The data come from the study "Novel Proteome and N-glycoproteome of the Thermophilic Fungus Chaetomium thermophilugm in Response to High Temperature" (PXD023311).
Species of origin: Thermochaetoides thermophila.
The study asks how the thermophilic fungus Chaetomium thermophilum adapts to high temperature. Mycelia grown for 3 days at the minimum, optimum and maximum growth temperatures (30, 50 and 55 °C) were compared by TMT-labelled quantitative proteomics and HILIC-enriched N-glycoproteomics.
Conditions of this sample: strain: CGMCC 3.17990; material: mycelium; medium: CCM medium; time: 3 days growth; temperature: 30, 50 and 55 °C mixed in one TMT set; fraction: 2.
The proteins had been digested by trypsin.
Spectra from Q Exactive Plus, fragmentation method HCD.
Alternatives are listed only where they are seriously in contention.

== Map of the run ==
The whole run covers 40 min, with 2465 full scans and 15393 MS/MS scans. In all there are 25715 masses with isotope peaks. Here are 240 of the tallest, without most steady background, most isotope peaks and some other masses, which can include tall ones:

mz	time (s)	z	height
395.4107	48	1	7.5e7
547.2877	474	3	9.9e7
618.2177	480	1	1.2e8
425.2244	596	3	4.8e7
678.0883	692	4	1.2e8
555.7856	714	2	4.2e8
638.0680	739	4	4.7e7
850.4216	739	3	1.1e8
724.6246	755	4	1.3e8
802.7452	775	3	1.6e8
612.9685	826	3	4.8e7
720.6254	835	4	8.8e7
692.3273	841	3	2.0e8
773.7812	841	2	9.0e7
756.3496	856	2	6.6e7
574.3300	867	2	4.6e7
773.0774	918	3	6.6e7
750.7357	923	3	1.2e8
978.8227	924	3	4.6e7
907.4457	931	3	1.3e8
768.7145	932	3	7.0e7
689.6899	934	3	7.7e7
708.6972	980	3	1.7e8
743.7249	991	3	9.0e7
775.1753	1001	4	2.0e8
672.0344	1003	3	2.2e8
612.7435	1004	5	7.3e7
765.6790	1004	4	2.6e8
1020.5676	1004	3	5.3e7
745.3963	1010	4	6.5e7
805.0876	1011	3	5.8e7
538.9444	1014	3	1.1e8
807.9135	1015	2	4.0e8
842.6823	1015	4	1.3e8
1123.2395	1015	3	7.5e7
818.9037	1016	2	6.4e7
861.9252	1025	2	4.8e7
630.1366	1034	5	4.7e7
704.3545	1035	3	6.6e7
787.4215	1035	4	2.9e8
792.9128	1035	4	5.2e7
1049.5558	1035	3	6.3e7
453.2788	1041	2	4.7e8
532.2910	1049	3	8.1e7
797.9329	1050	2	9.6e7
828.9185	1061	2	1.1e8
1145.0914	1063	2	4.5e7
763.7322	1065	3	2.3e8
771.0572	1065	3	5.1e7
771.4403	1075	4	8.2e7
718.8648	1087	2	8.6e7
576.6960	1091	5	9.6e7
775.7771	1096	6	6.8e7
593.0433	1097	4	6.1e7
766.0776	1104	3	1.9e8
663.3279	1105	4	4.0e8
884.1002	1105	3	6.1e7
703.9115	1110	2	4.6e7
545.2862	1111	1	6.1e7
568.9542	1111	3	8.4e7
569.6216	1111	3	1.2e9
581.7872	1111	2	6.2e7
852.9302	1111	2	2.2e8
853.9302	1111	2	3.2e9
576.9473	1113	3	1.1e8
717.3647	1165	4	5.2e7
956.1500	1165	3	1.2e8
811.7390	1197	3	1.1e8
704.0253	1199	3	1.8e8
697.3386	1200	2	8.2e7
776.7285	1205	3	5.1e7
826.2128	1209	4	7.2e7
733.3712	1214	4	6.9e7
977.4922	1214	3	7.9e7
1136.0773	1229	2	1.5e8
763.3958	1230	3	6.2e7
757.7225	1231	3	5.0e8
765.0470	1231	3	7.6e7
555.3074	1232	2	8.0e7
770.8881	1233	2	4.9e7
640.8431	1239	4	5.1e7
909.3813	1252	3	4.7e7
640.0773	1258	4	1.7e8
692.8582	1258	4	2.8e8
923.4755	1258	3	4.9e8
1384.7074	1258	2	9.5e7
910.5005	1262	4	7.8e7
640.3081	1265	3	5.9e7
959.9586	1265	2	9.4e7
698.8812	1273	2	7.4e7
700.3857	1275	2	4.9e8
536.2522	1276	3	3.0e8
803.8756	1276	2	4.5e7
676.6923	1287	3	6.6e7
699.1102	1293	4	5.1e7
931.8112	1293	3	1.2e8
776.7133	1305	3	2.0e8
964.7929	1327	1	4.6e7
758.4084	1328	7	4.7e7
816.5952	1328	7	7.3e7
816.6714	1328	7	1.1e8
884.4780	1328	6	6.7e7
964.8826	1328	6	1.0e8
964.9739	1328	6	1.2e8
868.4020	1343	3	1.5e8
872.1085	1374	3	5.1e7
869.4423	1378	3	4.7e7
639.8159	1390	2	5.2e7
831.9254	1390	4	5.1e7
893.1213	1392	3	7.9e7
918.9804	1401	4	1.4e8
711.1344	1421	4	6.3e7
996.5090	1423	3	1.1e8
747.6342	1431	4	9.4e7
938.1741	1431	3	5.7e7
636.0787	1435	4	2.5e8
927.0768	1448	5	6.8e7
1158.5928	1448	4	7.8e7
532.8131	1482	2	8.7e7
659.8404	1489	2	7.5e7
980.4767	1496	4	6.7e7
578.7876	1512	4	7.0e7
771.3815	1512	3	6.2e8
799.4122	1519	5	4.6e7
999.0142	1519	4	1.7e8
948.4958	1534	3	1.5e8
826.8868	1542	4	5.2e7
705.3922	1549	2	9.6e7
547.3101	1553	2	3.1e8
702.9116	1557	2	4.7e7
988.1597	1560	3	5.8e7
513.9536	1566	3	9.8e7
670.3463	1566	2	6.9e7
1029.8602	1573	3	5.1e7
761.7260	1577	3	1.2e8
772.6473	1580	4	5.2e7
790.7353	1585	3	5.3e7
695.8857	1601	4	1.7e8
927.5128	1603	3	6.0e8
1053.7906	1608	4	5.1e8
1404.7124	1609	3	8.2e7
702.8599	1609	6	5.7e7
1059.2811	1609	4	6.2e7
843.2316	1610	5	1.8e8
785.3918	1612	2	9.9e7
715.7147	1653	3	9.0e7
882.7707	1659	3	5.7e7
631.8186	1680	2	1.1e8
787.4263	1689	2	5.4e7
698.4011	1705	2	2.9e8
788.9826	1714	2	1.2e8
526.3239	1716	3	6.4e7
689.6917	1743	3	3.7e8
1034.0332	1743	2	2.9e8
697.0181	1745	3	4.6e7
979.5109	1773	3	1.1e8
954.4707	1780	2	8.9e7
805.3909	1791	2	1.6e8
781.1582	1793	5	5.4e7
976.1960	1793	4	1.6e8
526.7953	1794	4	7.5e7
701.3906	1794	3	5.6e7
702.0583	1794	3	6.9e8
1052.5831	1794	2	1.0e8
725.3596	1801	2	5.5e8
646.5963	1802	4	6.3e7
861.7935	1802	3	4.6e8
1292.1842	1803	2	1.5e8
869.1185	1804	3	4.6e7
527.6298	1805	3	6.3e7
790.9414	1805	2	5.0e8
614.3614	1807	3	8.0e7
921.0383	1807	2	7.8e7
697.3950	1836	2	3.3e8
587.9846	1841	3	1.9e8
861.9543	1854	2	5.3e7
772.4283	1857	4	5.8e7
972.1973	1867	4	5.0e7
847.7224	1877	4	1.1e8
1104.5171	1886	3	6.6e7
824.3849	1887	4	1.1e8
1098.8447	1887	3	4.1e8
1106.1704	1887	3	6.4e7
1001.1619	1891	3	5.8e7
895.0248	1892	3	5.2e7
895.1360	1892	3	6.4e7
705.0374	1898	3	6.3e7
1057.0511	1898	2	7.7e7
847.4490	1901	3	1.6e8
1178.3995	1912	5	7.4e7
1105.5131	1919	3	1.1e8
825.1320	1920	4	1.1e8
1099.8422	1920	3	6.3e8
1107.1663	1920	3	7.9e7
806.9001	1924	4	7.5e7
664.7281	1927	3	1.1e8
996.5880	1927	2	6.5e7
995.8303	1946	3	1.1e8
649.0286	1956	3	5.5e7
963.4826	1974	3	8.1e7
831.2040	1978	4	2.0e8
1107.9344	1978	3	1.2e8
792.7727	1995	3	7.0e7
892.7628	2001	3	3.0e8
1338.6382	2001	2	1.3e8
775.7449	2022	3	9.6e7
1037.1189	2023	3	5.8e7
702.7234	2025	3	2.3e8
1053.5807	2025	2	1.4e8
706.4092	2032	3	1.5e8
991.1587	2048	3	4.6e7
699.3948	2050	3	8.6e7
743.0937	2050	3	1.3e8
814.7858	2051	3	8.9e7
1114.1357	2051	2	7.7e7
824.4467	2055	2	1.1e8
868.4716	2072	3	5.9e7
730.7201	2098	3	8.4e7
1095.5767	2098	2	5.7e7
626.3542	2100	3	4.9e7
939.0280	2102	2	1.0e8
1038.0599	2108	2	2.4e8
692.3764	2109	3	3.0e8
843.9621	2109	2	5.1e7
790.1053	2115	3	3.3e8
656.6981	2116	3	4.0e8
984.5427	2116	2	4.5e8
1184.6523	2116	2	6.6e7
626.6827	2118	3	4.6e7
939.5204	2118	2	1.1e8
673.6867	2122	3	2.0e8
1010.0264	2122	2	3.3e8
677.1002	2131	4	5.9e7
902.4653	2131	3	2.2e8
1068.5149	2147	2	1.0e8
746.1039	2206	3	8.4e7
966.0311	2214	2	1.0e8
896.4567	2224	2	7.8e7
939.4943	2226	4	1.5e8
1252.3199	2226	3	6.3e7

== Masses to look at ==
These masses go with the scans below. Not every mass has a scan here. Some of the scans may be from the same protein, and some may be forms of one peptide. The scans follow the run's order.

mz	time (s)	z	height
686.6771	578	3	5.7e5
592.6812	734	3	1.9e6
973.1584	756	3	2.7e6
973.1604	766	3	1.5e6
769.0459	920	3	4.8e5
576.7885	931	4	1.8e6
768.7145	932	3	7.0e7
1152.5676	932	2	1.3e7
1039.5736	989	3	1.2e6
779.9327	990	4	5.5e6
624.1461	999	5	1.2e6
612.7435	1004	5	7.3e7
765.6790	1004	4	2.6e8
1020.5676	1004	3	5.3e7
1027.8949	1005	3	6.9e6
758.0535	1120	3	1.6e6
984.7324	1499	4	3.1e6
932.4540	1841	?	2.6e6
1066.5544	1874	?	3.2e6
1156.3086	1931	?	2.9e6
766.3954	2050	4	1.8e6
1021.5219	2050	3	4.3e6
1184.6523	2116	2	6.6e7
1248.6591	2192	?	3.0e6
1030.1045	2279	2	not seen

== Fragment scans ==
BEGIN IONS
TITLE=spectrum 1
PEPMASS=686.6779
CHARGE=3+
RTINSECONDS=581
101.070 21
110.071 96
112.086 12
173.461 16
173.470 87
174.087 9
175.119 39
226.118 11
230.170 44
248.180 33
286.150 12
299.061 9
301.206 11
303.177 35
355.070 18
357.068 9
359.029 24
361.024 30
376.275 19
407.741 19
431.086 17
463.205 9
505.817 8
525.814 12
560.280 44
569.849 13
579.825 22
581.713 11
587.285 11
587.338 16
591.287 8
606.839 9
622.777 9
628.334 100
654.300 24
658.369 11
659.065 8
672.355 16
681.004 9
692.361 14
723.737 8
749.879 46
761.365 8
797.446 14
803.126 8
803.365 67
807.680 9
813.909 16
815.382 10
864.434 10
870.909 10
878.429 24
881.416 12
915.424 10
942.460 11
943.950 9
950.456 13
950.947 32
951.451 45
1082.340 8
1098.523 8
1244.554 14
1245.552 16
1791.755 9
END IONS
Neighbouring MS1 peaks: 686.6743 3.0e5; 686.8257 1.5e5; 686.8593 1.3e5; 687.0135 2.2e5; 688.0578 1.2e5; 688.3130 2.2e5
Proposed sequence: (tmt)-AQSAARPGATN(deam)GADQEQR
Reliability: 0.98
Not ruled out: n/a
Annotated peaks: 101.07 (Imm-Q); 112.09 (Imm-R-NH3); 175.12 (y1); 226.12 (internal-PGA); 230.17 (whole tag); 286.15 (y2-NH3); 301.21 (b1); 303.18 (y2); 407.74 (b6++); 560.28 (y4); 587.34 (b4); 622.78 (y12++); 628.33 (b11++); 658.37 (b5); 681.00 (precursor-NH3+++); 692.36 (b13++); 749.88 (b14++); 797.45 (b6-NH3); 803.37 (y7); 813.91 (b15++); 815.38 (y16++); 870.91 (y17-NH3++); 878.43 (b16++); 942.46 (b17++); 1244.55 (y12); 1245.55 (y12 isotope)

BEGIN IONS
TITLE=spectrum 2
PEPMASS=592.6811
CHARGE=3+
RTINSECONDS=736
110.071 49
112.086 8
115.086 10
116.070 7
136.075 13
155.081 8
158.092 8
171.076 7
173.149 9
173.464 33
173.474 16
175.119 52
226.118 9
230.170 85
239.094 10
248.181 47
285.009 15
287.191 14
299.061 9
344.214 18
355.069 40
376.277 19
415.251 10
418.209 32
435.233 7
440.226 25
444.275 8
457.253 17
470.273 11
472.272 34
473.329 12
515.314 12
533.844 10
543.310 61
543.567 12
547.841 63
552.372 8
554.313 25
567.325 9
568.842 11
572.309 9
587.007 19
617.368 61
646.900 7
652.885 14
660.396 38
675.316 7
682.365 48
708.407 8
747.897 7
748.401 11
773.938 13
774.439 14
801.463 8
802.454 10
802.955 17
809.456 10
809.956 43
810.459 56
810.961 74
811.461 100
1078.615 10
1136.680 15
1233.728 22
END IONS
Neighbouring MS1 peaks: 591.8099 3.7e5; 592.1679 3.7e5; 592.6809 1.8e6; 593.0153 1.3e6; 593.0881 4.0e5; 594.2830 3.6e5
Proposed sequence: (tmt)-NQAPPK(tmt)PQPGQR
Reliability: 0.99
Not ruled out: n/a
Annotated peaks: 112.09 (Imm-R-NH3); 158.09 (y1-NH3); 175.12 (y1); 230.17 (whole tag); 344.21 (b1); 440.23 (y4-NH3); 444.28 (a2); 457.25 (y4); 472.27 (b2); 515.31 (a3); 543.31 (b3); 547.84 (b6++); 552.37 (internal-PPK(tmt)); 568.84 (y8++); 587.01 (precursor-NH3+++); 617.37 (y9++); 652.89 (y10++); 660.40 (b8++); 682.37 (y6); 708.41 (y11-NH3++); 801.46 (b11++); 1136.68 (y8); 1233.73 (y9)

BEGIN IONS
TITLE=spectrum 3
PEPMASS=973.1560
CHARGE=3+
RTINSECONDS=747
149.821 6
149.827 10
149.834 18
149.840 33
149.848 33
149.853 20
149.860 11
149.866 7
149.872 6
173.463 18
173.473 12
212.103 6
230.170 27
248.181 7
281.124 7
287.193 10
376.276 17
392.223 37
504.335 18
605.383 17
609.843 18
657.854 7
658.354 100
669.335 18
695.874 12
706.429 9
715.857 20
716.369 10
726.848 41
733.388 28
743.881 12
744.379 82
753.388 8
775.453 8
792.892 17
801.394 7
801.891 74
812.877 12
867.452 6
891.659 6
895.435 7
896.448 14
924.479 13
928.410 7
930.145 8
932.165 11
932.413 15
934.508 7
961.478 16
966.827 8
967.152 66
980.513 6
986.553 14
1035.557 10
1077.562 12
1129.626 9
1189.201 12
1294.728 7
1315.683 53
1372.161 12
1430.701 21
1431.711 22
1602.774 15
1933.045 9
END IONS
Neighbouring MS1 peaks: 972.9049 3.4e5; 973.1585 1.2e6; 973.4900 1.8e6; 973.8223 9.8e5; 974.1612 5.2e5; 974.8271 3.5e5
Proposed sequence: not identified

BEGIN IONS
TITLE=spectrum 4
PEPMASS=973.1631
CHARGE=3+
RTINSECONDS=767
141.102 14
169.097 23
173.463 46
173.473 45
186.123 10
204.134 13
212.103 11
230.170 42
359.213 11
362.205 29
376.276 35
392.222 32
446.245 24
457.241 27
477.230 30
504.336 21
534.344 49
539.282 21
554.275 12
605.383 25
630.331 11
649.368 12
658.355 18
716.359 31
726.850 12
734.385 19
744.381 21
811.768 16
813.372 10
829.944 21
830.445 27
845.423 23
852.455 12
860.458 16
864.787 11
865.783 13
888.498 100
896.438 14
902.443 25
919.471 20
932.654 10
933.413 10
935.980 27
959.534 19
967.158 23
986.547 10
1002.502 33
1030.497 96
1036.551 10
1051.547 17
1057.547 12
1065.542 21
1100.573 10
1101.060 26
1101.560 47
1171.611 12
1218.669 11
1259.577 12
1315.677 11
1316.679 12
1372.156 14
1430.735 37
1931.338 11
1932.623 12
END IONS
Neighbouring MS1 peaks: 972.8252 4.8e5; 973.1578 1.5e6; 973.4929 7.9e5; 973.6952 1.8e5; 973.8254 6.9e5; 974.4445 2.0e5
Proposed sequence: (tmt)-REELSDIGWDGLTDGGN(deam)GNAK(tmt)PR selected as M+1
Reliability: 0.20
Not ruled out: (tmt)-REELSDIGWDGLTDGGNGN(deam)AK(tmt)PR selected as M+1 (0.10); (tmt)-RQLEEVWEMISRVQEGVEEGER (0.10); none of these (0.60)
Annotated peaks, assuming the first: 230.17 (whole tag); 658.36 (b9++); 744.38 (b11++); 967.16 (precursor-NH3+++); 986.55 (y7); 1315.68 (b9); 1316.68 (y11); 1430.74 (b10)

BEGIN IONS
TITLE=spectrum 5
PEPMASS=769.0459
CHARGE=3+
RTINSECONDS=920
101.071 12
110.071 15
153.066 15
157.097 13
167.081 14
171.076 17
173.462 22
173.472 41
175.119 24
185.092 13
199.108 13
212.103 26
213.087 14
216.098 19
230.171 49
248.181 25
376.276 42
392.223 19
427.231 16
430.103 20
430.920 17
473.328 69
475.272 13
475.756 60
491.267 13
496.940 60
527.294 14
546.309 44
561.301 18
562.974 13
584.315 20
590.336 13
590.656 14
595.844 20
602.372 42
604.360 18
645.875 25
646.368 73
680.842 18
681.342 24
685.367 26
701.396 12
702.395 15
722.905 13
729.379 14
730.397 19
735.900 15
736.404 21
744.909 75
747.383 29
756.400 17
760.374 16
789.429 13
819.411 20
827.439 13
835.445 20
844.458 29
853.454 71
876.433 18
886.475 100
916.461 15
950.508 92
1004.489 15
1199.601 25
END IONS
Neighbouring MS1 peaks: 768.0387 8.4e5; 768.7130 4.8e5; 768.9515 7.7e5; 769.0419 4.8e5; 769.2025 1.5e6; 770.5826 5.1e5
Proposed sequence: (tmt)-GTTTN(deam)NGQTPTDPSGGQVSVR selected as M+1
Reliability: 0.80
Not ruled out: none of these (0.20)
Annotated peaks: 101.07 (Imm-Q); 175.12 (y1); 230.17 (whole tag); 590.34 (b4); 685.37 (y7-NH3); 702.40 (y7); 789.43 (y8); 819.41 (b6); 876.43 (b7); 886.48 (y9); 1004.49 (b8); 1199.60 (y12)

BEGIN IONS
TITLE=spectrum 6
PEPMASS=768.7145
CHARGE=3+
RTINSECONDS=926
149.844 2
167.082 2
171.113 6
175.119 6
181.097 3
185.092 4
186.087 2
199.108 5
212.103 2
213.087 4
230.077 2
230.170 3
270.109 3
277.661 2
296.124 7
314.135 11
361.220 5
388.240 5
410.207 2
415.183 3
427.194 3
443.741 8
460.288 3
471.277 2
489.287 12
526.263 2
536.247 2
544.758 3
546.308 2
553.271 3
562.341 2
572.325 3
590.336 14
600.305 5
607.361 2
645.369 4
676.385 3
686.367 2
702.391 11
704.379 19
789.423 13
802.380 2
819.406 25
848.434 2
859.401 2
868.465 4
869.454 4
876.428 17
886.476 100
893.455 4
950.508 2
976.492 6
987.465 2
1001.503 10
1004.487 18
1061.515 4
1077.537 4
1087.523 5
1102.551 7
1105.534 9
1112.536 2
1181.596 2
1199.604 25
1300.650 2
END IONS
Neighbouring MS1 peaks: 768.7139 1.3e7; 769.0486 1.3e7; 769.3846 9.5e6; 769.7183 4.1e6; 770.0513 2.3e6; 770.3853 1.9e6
Proposed sequence: (tmt)-GTTTNN(deam)GQTPTDPSGGQVSVR
Reliability: 0.99
Not ruled out: n/a
Annotated peaks: 167.08 (internal-PS-H2O); 171.11 (internal-TP-CO); 175.12 (y1); 181.10 (internal-TP-H2O); 185.09 (internal-PS); 186.09 (internal-GQ); 199.11 (internal-TP); 213.09 (internal-DP); 230.08 (internal-NN(deam)); 230.17 (whole tag); 296.12 (internal-PTD-H2O); 314.14 (internal-PTD); 361.22 (y3); 388.24 (b2); 415.18 (internal-TPTD); 427.19 (internal-PSGGQ); 443.74 (y9++); 460.29 (y4); 471.28 (b3-H2O); 489.29 (b3); 526.26 (internal-PSGGQV); 562.34 (a4); 572.33 (b4-H2O); 590.34 (b4); 600.31 (y12++); 645.37 (y6); 676.39 (a5); 686.37 (b5-H2O); 702.39 (y7); 704.38 (b5); 789.42 (y8); 802.38 (b6-NH3); 819.41 (b6); 848.43 (a7); 859.40 (b7-NH3); 868.47 (y9-H2O); 869.45 (y9-NH3); 876.43 (b7); 886.48 (y9); 976.49 (a8); 987.47 (b8-NH3); 1001.50 (y10); 1004.49 (b8); 1077.54 (a9); 1087.52 (b9-H2O); 1102.55 (y11); 1105.53 (b9); 1181.60 (y12-H2O); 1199.60 (y12); 1300.65 (y13)

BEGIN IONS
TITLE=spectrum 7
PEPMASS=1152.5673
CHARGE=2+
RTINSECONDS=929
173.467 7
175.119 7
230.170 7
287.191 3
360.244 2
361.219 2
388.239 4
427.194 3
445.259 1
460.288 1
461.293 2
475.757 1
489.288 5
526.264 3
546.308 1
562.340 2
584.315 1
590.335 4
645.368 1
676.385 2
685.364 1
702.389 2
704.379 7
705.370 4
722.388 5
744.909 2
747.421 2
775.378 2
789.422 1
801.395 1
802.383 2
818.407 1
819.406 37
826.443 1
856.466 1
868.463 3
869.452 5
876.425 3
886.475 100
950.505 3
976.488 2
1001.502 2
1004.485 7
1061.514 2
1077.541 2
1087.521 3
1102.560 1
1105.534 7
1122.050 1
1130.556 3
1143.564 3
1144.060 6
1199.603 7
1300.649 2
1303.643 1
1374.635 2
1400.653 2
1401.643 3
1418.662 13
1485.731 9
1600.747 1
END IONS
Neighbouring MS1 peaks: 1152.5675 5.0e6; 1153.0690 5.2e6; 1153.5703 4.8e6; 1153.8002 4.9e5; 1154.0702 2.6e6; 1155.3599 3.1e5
Same neutral mass as scan 6, at another charge and at about the same time. Recurring here: scan 6's y4, y6, y7, y8, y9, y10, y12 and y13.
Proposed sequence: (tmt)-GTTTNN(deam)GQTPTDPSGGQVSVR
Reliability: 0.99
Not ruled out: n/a
Annotated peaks: 175.12 (y1); 230.17 (whole tag); 287.19 (b1); 360.24 (a2); 361.22 (y3); 388.24 (b2); 427.19 (internal-PSGGQ); 460.29 (y4); 461.29 (a3); 489.29 (b3); 526.26 (internal-PSGGQV); 562.34 (a4); 590.34 (b4); 645.37 (y6); 676.39 (a5); 685.36 (y7-NH3); 702.39 (y7); 704.38 (b5); 789.42 (y8); 801.40 (b6-H2O); 802.38 (b6-NH3); 819.41 (b6); 868.46 (y9-H2O); 869.45 (y9-NH3); 876.43 (b7); 886.48 (y9); 976.49 (a8); 1001.50 (y10); 1004.49 (b8); 1077.54 (a9); 1087.52 (b9-H2O); 1105.53 (b9); 1143.56 (precursor-H2O++); 1144.06 (precursor-NH3++); 1199.60 (y12); 1300.65 (y13); 1303.64 (b11); 1400.65 (b12-H2O); 1401.64 (b12-NH3); 1418.66 (b12); 1485.73 (y15); 1600.75 (y16)

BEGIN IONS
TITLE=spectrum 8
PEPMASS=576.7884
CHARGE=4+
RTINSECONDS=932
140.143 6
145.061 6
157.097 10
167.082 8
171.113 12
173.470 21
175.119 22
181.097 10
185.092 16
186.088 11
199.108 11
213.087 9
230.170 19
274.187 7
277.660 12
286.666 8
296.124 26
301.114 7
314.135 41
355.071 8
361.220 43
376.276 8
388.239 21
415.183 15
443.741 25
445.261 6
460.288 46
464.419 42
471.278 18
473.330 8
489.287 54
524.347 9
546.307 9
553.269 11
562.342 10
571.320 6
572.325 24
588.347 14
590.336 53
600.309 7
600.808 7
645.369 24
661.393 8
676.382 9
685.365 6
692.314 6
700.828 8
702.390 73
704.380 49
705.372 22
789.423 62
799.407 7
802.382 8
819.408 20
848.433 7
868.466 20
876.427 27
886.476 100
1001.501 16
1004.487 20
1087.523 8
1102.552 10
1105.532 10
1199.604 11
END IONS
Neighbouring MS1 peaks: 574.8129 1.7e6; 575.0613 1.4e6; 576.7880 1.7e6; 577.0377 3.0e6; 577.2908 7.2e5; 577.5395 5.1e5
The same neutral mass as scan 6, at another charge and at about the same time. The peaks in common include that scan's y7, y8, y9, y9++, y10, y11, y12 and y12++.
Proposed sequence: (tmt)-GTTTNN(deam)GQTPTDPSGGQVSVR
Reliability: 0.95
Not ruled out: n/a
Annotated peaks: 145.06 (internal-SG); 157.10 (internal-PS-CO); 167.08 (internal-PS-H2O); 171.11 (internal-TP-CO); 175.12 (y1); 181.10 (internal-TP-H2O); 185.09 (internal-PS); 186.09 (internal-GQ); 199.11 (internal-TP); 213.09 (internal-DP); 230.17 (whole tag); 274.19 (y2); 296.12 (internal-PTD-H2O); 301.11 (internal-N(deam)GQ); 314.14 (internal-PTD); 361.22 (y3); 388.24 (b2); 415.18 (internal-TPTD); 443.74 (y9++); 460.29 (y4); 471.28 (b3-H2O); 489.29 (b3); 562.34 (a4); 571.32 (y5-NH3); 572.33 (b4-H2O); 588.35 (y5); 590.34 (b4); 600.31 (y12++); 600.81 (y12++ isotope); 645.37 (y6); 676.38 (a5); 685.37 (y7-NH3); 702.39 (y7); 704.38 (b5); 789.42 (y8); 802.38 (b6-NH3); 819.41 (b6); 848.43 (a7); 868.47 (y9-H2O); 876.43 (b7); 886.48 (y9); 1001.50 (y10); 1004.49 (b8); 1087.52 (b9-H2O); 1102.55 (y11); 1105.53 (b9); 1199.60 (y12)

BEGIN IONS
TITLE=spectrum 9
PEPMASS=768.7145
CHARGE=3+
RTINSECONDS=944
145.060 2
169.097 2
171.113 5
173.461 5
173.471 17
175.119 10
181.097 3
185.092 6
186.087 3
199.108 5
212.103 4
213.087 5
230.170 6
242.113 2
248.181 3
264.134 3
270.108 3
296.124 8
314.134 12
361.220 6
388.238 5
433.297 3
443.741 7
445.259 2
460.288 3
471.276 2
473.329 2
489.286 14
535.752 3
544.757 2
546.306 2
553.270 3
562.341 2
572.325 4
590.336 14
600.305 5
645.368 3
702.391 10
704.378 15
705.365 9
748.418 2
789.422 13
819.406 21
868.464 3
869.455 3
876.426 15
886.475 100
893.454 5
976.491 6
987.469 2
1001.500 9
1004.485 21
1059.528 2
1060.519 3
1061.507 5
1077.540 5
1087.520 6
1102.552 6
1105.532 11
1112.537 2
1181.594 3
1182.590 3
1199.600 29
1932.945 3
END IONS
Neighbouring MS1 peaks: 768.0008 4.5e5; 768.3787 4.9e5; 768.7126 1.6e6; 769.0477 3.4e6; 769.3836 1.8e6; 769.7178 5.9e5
Same precursor as scan 6 and at about the same time. The peaks in common include scan 6's y7, y8, y9, y9++, y10, y11, y12 and y12++.
Proposed sequence: (tmt)-GTTTNN(deam)GQTPTDPSGGQVSVR
Reliability: 0.90
Not ruled out: (tmt)-GTTTN(deam)NGQTPTDPSGGQVSVR (0.05)
Positional isomers that this scan does not fully resolve.
Annotated peaks, assuming the first: 145.06 (internal-SG); 171.11 (internal-TP-CO); 175.12 (y1); 181.10 (internal-TP-H2O); 185.09 (internal-PS); 186.09 (internal-GQ); 199.11 (internal-TP); 213.09 (internal-DP); 230.17 (whole tag); 242.11 (internal-PSG); 296.12 (internal-PTD-H2O); 314.13 (internal-PTD); 361.22 (y3); 388.24 (b2); 443.74 (y9++); 460.29 (y4); 471.28 (b3-H2O); 489.29 (b3); 562.34 (a4); 572.33 (b4-H2O); 590.34 (b4); 600.31 (y12++); 645.37 (y6); 702.39 (y7); 704.38 (b5); 789.42 (y8); 819.41 (b6); 868.46 (y9-H2O); 869.46 (y9-NH3); 876.43 (b7); 886.48 (y9); 976.49 (a8); 1001.50 (y10); 1004.49 (b8); 1077.54 (a9); 1087.52 (b9-H2O); 1102.55 (y11); 1105.53 (b9); 1181.59 (y12-H2O); 1182.59 (y12-H2O isotope); 1199.60 (y12)

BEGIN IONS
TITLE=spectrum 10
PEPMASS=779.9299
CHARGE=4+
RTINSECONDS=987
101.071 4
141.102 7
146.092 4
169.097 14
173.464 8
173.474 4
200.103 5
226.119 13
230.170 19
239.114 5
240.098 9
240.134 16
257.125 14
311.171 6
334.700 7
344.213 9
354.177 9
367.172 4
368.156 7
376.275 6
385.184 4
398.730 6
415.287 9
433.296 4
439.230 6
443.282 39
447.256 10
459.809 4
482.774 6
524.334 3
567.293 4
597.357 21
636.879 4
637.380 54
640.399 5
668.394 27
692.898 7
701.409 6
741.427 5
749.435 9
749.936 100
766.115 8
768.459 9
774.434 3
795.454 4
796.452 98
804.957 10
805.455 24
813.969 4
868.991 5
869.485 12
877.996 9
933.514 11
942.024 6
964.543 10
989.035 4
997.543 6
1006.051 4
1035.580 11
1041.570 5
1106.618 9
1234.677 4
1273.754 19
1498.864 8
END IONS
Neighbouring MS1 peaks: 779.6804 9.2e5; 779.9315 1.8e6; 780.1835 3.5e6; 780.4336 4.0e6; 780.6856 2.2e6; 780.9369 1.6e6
Proposed sequence: (tmt)-NVPGAQPAAAQQQQPQPEE(cam)QK(tmt)K(tmt)
Reliability: 0.60
Not ruled out: (tmt)-NVPGAQPAAAQQQQPQPE(cam)EQK(tmt)K(tmt) (0.10); none of these (0.30)
Positional isomers that this scan does not fully resolve.
Annotated peaks, assuming the first: 101.07 (Imm-Q); 141.10 (internal-PA-CO); 169.10 (internal-PA); 200.10 (internal-AQ); 226.12 (internal-QP); 230.17 (whole tag); 240.13 (internal-PAA); 257.13 (internal-QQ); 311.17 (internal-PAAA); 344.21 (b1); 354.18 (internal-QQP); 376.28 (y1); 385.18 (internal-QQQ); 415.29 (a2); 439.23 (internal-PAAAQ); 443.28 (b2); 524.33 (y4++); 567.29 (internal-PAAAQQ); 597.36 (b4); 637.38 (y6++); 640.40 (a5); 668.39 (b5); 692.90 (y7-NH3++); 701.41 (y7++); 741.43 (y8-NH3++); 749.94 (y8++); 768.46 (a6); 796.45 (b6); 804.96 (y9-H2O++); 805.46 (y9-NH3++); 813.97 (y9++); 868.99 (y10-H2O++); 869.49 (y10-NH3++); 878.00 (y10++); 933.51 (y11-NH3++); 942.02 (y11++); 964.54 (b8); 997.54 (y12-NH3++); 1006.05 (y12++); 1035.58 (b9); 1041.57 (y13++); 1106.62 (b10); 1234.68 (b11); 1273.75 (y6); 1498.86 (y8)

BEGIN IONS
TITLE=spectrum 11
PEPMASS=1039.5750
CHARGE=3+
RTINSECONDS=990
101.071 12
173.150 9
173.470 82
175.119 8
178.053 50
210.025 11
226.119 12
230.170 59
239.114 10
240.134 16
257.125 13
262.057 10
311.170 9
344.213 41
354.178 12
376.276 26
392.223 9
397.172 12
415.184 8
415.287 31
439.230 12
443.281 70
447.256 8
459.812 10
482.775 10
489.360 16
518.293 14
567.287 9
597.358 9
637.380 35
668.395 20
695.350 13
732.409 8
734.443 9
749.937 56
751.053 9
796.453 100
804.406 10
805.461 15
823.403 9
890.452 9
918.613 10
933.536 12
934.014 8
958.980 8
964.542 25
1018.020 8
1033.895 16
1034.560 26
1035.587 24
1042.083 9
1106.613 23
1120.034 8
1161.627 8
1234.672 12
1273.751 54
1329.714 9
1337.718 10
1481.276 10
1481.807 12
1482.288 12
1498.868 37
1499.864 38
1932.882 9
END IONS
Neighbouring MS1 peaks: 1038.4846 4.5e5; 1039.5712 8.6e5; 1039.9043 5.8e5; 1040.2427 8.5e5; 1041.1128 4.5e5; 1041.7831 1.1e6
Proposed sequence: not identified

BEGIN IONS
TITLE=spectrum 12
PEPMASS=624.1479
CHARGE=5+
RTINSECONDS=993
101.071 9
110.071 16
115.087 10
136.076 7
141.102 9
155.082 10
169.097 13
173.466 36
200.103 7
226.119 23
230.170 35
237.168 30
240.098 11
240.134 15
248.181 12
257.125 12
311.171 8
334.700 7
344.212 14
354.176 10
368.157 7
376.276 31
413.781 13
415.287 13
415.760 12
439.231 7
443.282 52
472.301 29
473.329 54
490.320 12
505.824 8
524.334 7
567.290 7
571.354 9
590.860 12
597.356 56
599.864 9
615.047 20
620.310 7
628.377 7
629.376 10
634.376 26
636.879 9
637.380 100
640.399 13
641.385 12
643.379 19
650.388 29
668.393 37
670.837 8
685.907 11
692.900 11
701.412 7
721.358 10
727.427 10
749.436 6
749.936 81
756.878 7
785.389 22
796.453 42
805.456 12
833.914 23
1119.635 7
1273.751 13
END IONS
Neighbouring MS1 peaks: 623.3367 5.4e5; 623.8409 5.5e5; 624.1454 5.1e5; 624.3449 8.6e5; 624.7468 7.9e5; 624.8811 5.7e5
Proposed sequence: (tmt)-NVPGAQPAAAQQQQPQPEE(cam)QK(tmt)K(tmt)
Reliability: 0.35
Not ruled out: (tmt)-NVPGAQPAAAQQQQPQPE(cam)EQK(tmt)K(tmt) (0.05); none of these (0.60)
Positional isomers that this scan does not fully resolve.
Annotated peaks, assuming the first: 101.07 (Imm-Q); 141.10 (internal-PA-CO); 155.08 (internal-PG); 169.10 (internal-PA); 200.10 (internal-AQ); 226.12 (internal-QP); 230.17 (whole tag); 240.13 (internal-PAA); 257.13 (internal-QQ); 311.17 (internal-PAAA); 344.21 (b1); 354.18 (internal-QQP); 376.28 (y1); 415.29 (a2); 439.23 (internal-PAAAQ); 443.28 (b2); 524.33 (y4++); 567.29 (internal-PAAAQQ); 597.36 (b4); 628.38 (y6-H2O++); 637.38 (y6++); 640.40 (a5); 650.39 (b5-H2O); 668.39 (b5); 692.90 (y7-NH3++); 701.41 (y7++); 749.94 (y8++); 796.45 (b6); 805.46 (y9-NH3++); 1273.75 (y6)

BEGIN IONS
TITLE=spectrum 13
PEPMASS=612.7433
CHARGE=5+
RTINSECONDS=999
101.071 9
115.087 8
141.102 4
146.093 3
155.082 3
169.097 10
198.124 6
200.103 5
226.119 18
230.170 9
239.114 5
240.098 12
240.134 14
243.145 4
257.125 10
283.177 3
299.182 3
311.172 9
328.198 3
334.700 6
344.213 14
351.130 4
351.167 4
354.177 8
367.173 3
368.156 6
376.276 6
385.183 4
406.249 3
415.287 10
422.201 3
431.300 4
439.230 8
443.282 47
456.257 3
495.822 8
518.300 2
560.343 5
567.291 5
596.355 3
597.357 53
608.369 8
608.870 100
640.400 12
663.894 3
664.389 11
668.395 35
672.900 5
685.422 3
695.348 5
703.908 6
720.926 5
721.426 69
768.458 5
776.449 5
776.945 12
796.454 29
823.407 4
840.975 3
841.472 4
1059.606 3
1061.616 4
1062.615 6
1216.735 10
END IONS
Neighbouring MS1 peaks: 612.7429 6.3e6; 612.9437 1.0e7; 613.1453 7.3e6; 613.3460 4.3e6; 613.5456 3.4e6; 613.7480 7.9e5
Proposed sequence: (tmt)-NVPGAQPAAAQQQQPQPEEQK(tmt)K(tmt)
Reliability: 0.99
Not ruled out: n/a
Annotated peaks: 101.07 (Imm-Q); 141.10 (internal-PA-CO); 155.08 (internal-PG); 169.10 (internal-PA); 198.12 (internal-QP-CO); 200.10 (internal-AQ); 226.12 (internal-QP); 230.17 (whole tag); 240.13 (internal-PAA); 257.13 (internal-QQ); 311.17 (internal-PAAA); 344.21 (b1); 354.18 (internal-QQP); 376.28 (y1); 385.18 (internal-QQQ); 406.25 (y6+++); 415.29 (a2); 431.30 (y3++); 439.23 (internal-PAAAQ); 443.28 (b2); 495.82 (y4++); 560.34 (y5++); 567.29 (internal-PAAAQQ); 597.36 (b4); 608.87 (y6++); 640.40 (a5); 663.89 (y7-H2O++); 664.39 (y7-NH3++); 668.40 (b5); 672.90 (y7++); 721.43 (y8++); 768.46 (a6); 776.45 (y9-H2O++); 776.95 (y9-NH3++); 796.45 (b6); 840.98 (y10-NH3++); 841.47 (y10-NH3++ isotope); 1216.74 (y6)

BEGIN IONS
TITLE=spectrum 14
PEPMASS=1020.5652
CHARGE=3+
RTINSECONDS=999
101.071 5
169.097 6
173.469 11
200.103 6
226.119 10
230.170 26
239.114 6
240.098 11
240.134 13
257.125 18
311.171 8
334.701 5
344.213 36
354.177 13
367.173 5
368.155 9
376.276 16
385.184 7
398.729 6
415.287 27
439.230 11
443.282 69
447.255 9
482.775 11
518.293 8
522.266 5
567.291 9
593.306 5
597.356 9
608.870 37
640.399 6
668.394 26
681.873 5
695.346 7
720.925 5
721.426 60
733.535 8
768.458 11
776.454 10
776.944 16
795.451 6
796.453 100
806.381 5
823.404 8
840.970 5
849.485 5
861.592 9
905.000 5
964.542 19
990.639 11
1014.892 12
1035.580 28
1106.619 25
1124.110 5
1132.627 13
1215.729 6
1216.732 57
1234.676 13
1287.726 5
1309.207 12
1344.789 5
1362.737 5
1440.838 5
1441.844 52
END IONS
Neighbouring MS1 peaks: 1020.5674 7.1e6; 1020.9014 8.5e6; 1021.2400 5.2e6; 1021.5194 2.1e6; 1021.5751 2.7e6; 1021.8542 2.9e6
The same neutral mass as scan 13, at another charge and at about the same time. Shared peaks include scan 13's b2, b4, b5, b6, y1, y6, y6++ and y8++.
Proposed sequence: (tmt)-NVPGAQPAAAQQQQPQPEEQK(tmt)K(tmt)
Reliability: 0.99
Not ruled out: n/a
Annotated peaks: 101.07 (Imm-Q); 169.10 (internal-PA); 200.10 (internal-AQ); 226.12 (internal-QP); 230.17 (whole tag); 240.13 (internal-PAA); 257.13 (internal-QQ); 311.17 (internal-PAAA); 344.21 (b1); 354.18 (internal-QQP); 376.28 (y1); 385.18 (internal-QQQ); 415.29 (a2); 439.23 (internal-PAAAQ); 443.28 (b2); 522.27 (internal-PGAQPA); 567.29 (internal-PAAAQQ); 597.36 (b4); 608.87 (y6++); 640.40 (a5); 668.39 (b5); 721.43 (y8++); 733.54 (y2); 768.46 (a6); 776.45 (y9-H2O++); 776.94 (y9-NH3++); 796.45 (b6); 840.97 (y10-NH3++); 849.49 (y10++); 861.59 (y3); 905.00 (y11-NH3++); 964.54 (b8); 990.64 (y4); 1014.89 (precursor-NH3+++); 1035.58 (b9); 1106.62 (b10); 1124.11 (y16-NH3++); 1132.63 (y16++); 1216.73 (y6); 1234.68 (b11); 1309.21 (y20++); 1344.79 (y7); 1362.74 (b12); 1441.84 (y8)

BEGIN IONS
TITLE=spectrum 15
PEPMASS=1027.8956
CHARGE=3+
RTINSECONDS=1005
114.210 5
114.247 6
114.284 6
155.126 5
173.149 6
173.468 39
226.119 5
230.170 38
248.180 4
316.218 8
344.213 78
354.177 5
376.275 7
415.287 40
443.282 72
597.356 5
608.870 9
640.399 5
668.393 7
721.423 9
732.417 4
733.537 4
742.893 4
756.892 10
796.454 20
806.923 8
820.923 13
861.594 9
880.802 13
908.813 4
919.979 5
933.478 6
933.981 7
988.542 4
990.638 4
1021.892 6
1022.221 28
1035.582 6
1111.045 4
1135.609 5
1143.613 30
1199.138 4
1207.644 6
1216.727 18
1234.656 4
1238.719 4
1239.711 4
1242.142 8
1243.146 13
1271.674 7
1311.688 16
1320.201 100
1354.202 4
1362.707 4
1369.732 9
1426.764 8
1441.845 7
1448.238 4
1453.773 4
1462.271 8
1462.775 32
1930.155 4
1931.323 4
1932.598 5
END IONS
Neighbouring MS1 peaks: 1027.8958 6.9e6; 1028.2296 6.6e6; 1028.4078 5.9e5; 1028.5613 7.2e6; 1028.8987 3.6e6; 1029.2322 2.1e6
Proposed sequence: none found

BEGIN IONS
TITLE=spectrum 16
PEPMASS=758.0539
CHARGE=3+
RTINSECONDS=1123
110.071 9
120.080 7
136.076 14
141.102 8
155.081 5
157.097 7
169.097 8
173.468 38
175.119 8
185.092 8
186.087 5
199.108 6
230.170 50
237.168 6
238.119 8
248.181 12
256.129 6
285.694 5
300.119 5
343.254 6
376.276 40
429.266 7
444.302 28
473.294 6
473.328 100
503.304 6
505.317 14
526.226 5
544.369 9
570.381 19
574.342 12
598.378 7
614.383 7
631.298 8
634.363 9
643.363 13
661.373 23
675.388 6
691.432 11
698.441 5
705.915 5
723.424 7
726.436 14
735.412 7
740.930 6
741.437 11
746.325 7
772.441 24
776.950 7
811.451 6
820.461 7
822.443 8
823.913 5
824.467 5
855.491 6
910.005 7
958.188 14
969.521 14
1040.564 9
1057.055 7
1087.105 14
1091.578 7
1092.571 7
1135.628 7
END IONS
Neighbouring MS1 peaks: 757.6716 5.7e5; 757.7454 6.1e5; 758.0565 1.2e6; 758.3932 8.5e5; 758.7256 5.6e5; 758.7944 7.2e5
Proposed sequence: (tmt)-LTPGQQDAGSNDSPSDPK(tmt)
Reliability: 0.99
Not ruled out: n/a
Annotated peaks: 230.17 (whole tag); 237.17 (y2++); 238.12 (internal-TPG-H2O); 256.13 (internal-TPG); 300.12 (internal-DSP); 343.25 (b1); 376.28 (y1); 444.30 (b2); 473.33 (y2); 526.23 (internal-PGQQD); 570.38 (a4); 598.38 (b4); 675.39 (y4); 698.44 (a5); 726.44 (b5); 772.44 (y5); 969.52 (b7); 1040.56 (b8)

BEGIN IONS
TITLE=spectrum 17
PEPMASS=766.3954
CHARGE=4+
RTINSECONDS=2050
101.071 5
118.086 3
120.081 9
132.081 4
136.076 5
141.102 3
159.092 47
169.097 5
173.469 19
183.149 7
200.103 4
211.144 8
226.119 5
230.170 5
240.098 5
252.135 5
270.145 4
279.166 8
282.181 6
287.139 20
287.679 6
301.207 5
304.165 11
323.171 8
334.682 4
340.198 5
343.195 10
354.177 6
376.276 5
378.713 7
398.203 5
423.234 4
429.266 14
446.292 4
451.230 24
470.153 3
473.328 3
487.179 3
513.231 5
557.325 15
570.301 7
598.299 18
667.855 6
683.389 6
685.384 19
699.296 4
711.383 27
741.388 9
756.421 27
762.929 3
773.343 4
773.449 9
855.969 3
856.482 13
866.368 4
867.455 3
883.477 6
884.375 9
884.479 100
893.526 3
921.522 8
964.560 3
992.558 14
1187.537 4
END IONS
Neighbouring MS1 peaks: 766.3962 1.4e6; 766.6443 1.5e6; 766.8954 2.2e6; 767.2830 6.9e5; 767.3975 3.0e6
Proposed sequence: (tmt)-AQQQAQPPQQFLPLAPATQN(deam)GEGQWV
Reliability: 0.80
Not ruled out: none of these (0.20)
Annotated peaks: 101.07 (Imm-Q); 118.09 (y1); 120.08 (Imm-F); 141.10 (internal-AP-CO); 159.09 (Imm-W); 169.10 (internal-AP); 183.15 (internal-LP-CO); 200.10 (internal-QA); 211.14 (internal-LP); 226.12 (internal-QP); 230.17 (whole tag); 252.14 (internal-PAT-H2O); 270.15 (internal-PAT); 282.18 (internal-PLA); 301.21 (b1); 304.17 (y2); 323.17 (internal-QPP); 354.18 (internal-PQQ); 398.20 (internal-PATQ); 429.27 (b2); 451.23 (internal-QPPQ); 513.23 (internal-PATQN(deam)); 557.33 (b3); 598.30 (internal-PPQQF); 685.38 (b4); 711.38 (internal-PPQQFL); 756.42 (b5); 856.48 (a6); 867.46 (b6-NH3); 884.48 (b6); 1187.54 (y11)

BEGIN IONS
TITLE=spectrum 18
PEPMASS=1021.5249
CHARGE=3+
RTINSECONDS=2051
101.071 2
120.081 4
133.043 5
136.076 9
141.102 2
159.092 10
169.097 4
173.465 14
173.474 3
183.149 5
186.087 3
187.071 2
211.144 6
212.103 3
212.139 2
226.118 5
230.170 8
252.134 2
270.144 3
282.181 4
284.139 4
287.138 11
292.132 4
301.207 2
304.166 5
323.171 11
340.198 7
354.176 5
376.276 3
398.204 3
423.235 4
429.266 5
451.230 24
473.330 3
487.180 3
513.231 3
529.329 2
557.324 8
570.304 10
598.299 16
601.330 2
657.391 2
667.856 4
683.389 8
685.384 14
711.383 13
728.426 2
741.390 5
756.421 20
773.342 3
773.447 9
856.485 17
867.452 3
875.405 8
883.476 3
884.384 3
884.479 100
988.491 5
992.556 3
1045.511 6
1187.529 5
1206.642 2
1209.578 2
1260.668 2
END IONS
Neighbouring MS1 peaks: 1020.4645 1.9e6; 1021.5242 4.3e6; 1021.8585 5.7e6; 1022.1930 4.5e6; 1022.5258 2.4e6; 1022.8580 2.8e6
Proposed sequence: (tmt)-AQQQAQPPQQFLPLAPATQN(deam)GEGQWV
Reliability: 0.80
Not ruled out: none of these (0.20)
Annotated peaks: 101.07 (Imm-Q); 120.08 (Imm-F); 159.09 (Imm-W); 230.17 (whole tag); 252.13 (internal-PAT-H2O); 270.14 (internal-PAT); 282.18 (internal-PLA); 301.21 (b1); 304.17 (y2); 323.17 (internal-QPP); 354.18 (internal-PQQ); 398.20 (internal-PATQ); 429.27 (b2); 451.23 (internal-QPPQ); 513.23 (internal-PATQN(deam)); 529.33 (a3); 557.32 (b3); 598.30 (internal-PPQQF); 657.39 (a4); 685.38 (b4); 711.38 (internal-PPQQFL); 728.43 (a5); 756.42 (b5); 856.49 (a6); 867.45 (b6-NH3); 884.48 (b6); 1187.53 (y11); 1206.64 (b9)

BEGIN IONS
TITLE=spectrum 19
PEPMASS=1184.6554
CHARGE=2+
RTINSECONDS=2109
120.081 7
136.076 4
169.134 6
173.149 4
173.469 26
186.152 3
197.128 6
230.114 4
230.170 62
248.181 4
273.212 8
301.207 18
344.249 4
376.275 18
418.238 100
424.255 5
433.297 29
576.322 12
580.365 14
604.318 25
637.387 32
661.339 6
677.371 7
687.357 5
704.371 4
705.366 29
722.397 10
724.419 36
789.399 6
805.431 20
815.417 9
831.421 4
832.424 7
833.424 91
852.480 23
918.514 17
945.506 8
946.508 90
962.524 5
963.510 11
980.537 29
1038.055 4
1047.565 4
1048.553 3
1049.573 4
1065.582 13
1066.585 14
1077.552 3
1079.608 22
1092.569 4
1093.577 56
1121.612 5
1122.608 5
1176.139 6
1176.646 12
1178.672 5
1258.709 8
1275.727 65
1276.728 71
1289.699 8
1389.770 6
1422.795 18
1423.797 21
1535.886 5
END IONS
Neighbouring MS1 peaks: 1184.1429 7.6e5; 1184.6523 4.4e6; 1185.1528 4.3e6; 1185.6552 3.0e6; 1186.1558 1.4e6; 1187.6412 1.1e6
Proposed sequence: (tmt)-AN(deam)WTQLFPVVQQSGFGK(tmt) selected as M+2
Reliability: 0.70
Not ruled out: (tmt)-ANWTQ(deam)LFPVVQQSGFGK(tmt) selected as M+2 (0.15)
Annotated peaks, assuming the first: 120.08 (Imm-F); 230.17 (whole tag); 273.21 (a1); 301.21 (b1); 376.28 (y1); 424.26 (internal-PVVQ); 433.30 (y2); 580.37 (y3); 637.39 (y4); 724.42 (y5); 831.42 (b5); 832.42 (b5 isotope); 833.42 (b5 2nd isotope); 852.48 (y6); 962.52 (y7-H2O); 963.51 (y7-NH3); 980.54 (y7); 1079.61 (y8); 1178.67 (y9); 1258.71 (y10-NH3); 1275.73 (y10); 1276.73 (y10 isotope); 1422.80 (y11); 1423.80 (y11 isotope); 1535.89 (y12)

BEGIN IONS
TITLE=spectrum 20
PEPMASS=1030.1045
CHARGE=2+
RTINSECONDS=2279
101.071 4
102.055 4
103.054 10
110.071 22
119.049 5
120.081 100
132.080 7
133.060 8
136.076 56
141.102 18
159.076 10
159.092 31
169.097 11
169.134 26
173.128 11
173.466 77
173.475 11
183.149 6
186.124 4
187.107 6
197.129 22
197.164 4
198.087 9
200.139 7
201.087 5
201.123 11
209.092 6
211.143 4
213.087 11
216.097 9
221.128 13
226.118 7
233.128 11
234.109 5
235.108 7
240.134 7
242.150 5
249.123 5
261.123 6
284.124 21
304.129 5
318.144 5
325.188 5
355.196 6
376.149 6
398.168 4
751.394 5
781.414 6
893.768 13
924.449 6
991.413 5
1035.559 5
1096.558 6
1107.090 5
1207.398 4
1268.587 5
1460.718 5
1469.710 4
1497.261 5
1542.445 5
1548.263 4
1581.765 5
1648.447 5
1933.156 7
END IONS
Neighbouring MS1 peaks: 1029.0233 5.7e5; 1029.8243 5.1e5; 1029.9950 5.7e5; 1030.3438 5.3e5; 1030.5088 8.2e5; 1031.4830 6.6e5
Proposed sequence: no reliable match

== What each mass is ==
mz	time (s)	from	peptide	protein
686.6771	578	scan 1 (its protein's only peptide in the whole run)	(tmt)-AQSAARPGATN(deam)GADQEQR	Uncharacterized protein (G0S1C6) (rests on one peptide)
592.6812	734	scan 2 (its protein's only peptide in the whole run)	(tmt)-NQAPPK(tmt)PQPGQR	polynucleotide adenylyltransferase (G0S9Q1) (rests on one peptide)
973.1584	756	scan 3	unassigned	-
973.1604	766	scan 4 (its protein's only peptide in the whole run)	(tmt)-REELSDIGWDGLTDGGN(deam)GNAK(tmt)PR selected as M+1 (only a guess)	Uncharacterized protein (G0S264), if the peptide is right (rests on one peptide)
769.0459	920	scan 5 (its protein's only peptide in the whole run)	(tmt)-GTTTN(deam)NGQTPTDPSGGQVSVR selected as M+1 (uncertain)	Pumilio domain-containing protein (G0RZ87), if the peptide is right (rests on one peptide)
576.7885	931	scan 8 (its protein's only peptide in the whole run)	(tmt)-GTTTNN(deam)GQTPTDPSGGQVSVR	Pumilio domain-containing protein (G0RZ87) (rests on one peptide)
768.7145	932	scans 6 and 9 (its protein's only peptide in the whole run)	(tmt)-GTTTNN(deam)GQTPTDPSGGQVSVR	Pumilio domain-containing protein (G0RZ87) (rests on one peptide)
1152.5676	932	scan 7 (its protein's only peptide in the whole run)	(tmt)-GTTTNN(deam)GQTPTDPSGGQVSVR	Pumilio domain-containing protein (G0RZ87) (rests on one peptide)
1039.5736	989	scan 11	unassigned	-
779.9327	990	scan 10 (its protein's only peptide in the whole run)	(tmt)-NVPGAQPAAAQQQQPQPEE(cam)QK(tmt)K(tmt) (uncertain)	Dolichyl-phosphate-mannose--protein mannosyltransferase (G0S039), if the peptide is right (rests on one peptide)
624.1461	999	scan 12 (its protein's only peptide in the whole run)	(tmt)-NVPGAQPAAAQQQQPQPEE(cam)QK(tmt)K(tmt) (only a guess)	Dolichyl-phosphate-mannose--protein mannosyltransferase (G0S039), if the peptide is right (rests on one peptide)
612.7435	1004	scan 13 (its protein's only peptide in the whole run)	(tmt)-NVPGAQPAAAQQQQPQPEEQK(tmt)K(tmt)	Dolichyl-phosphate-mannose--protein mannosyltransferase (G0S039) (rests on one peptide)
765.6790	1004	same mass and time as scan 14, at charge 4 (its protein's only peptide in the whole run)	(tmt)-NVPGAQPAAAQQQQPQPEEQK(tmt)K(tmt)	Dolichyl-phosphate-mannose--protein mannosyltransferase (G0S039) (rests on one peptide)
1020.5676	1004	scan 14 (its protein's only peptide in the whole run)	(tmt)-NVPGAQPAAAQQQQPQPEEQK(tmt)K(tmt)	Dolichyl-phosphate-mannose--protein mannosyltransferase (G0S039) (rests on one peptide)
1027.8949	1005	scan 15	unassigned	-
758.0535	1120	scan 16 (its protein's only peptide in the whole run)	(tmt)-LTPGQQDAGSNDSPSDPK(tmt)	Enzyme regulator-like protein (G0S0H1) (rests on one peptide)
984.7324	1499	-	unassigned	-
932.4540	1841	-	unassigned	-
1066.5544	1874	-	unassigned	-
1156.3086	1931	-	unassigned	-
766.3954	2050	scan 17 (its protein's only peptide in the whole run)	(tmt)-AQQQAQPPQQFLPLAPATQN(deam)GEGQWV (uncertain)	Pumilio domain-containing protein (G0RZ87), if the peptide is right (rests on one peptide)
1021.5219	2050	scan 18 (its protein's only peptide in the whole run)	(tmt)-AQQQAQPPQQFLPLAPATQN(deam)GEGQWV (uncertain)	Pumilio domain-containing protein (G0RZ87), if the peptide is right (rests on one peptide)
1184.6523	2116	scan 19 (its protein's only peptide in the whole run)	(tmt)-AN(deam)WTQLFPVVQQSGFGK(tmt) selected as M+2 (uncertain)	Copper acquisition factor BIM1-like domain-containing protein (G0S8Q3) (rests on one peptide)
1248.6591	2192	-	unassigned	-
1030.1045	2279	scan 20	unassigned	-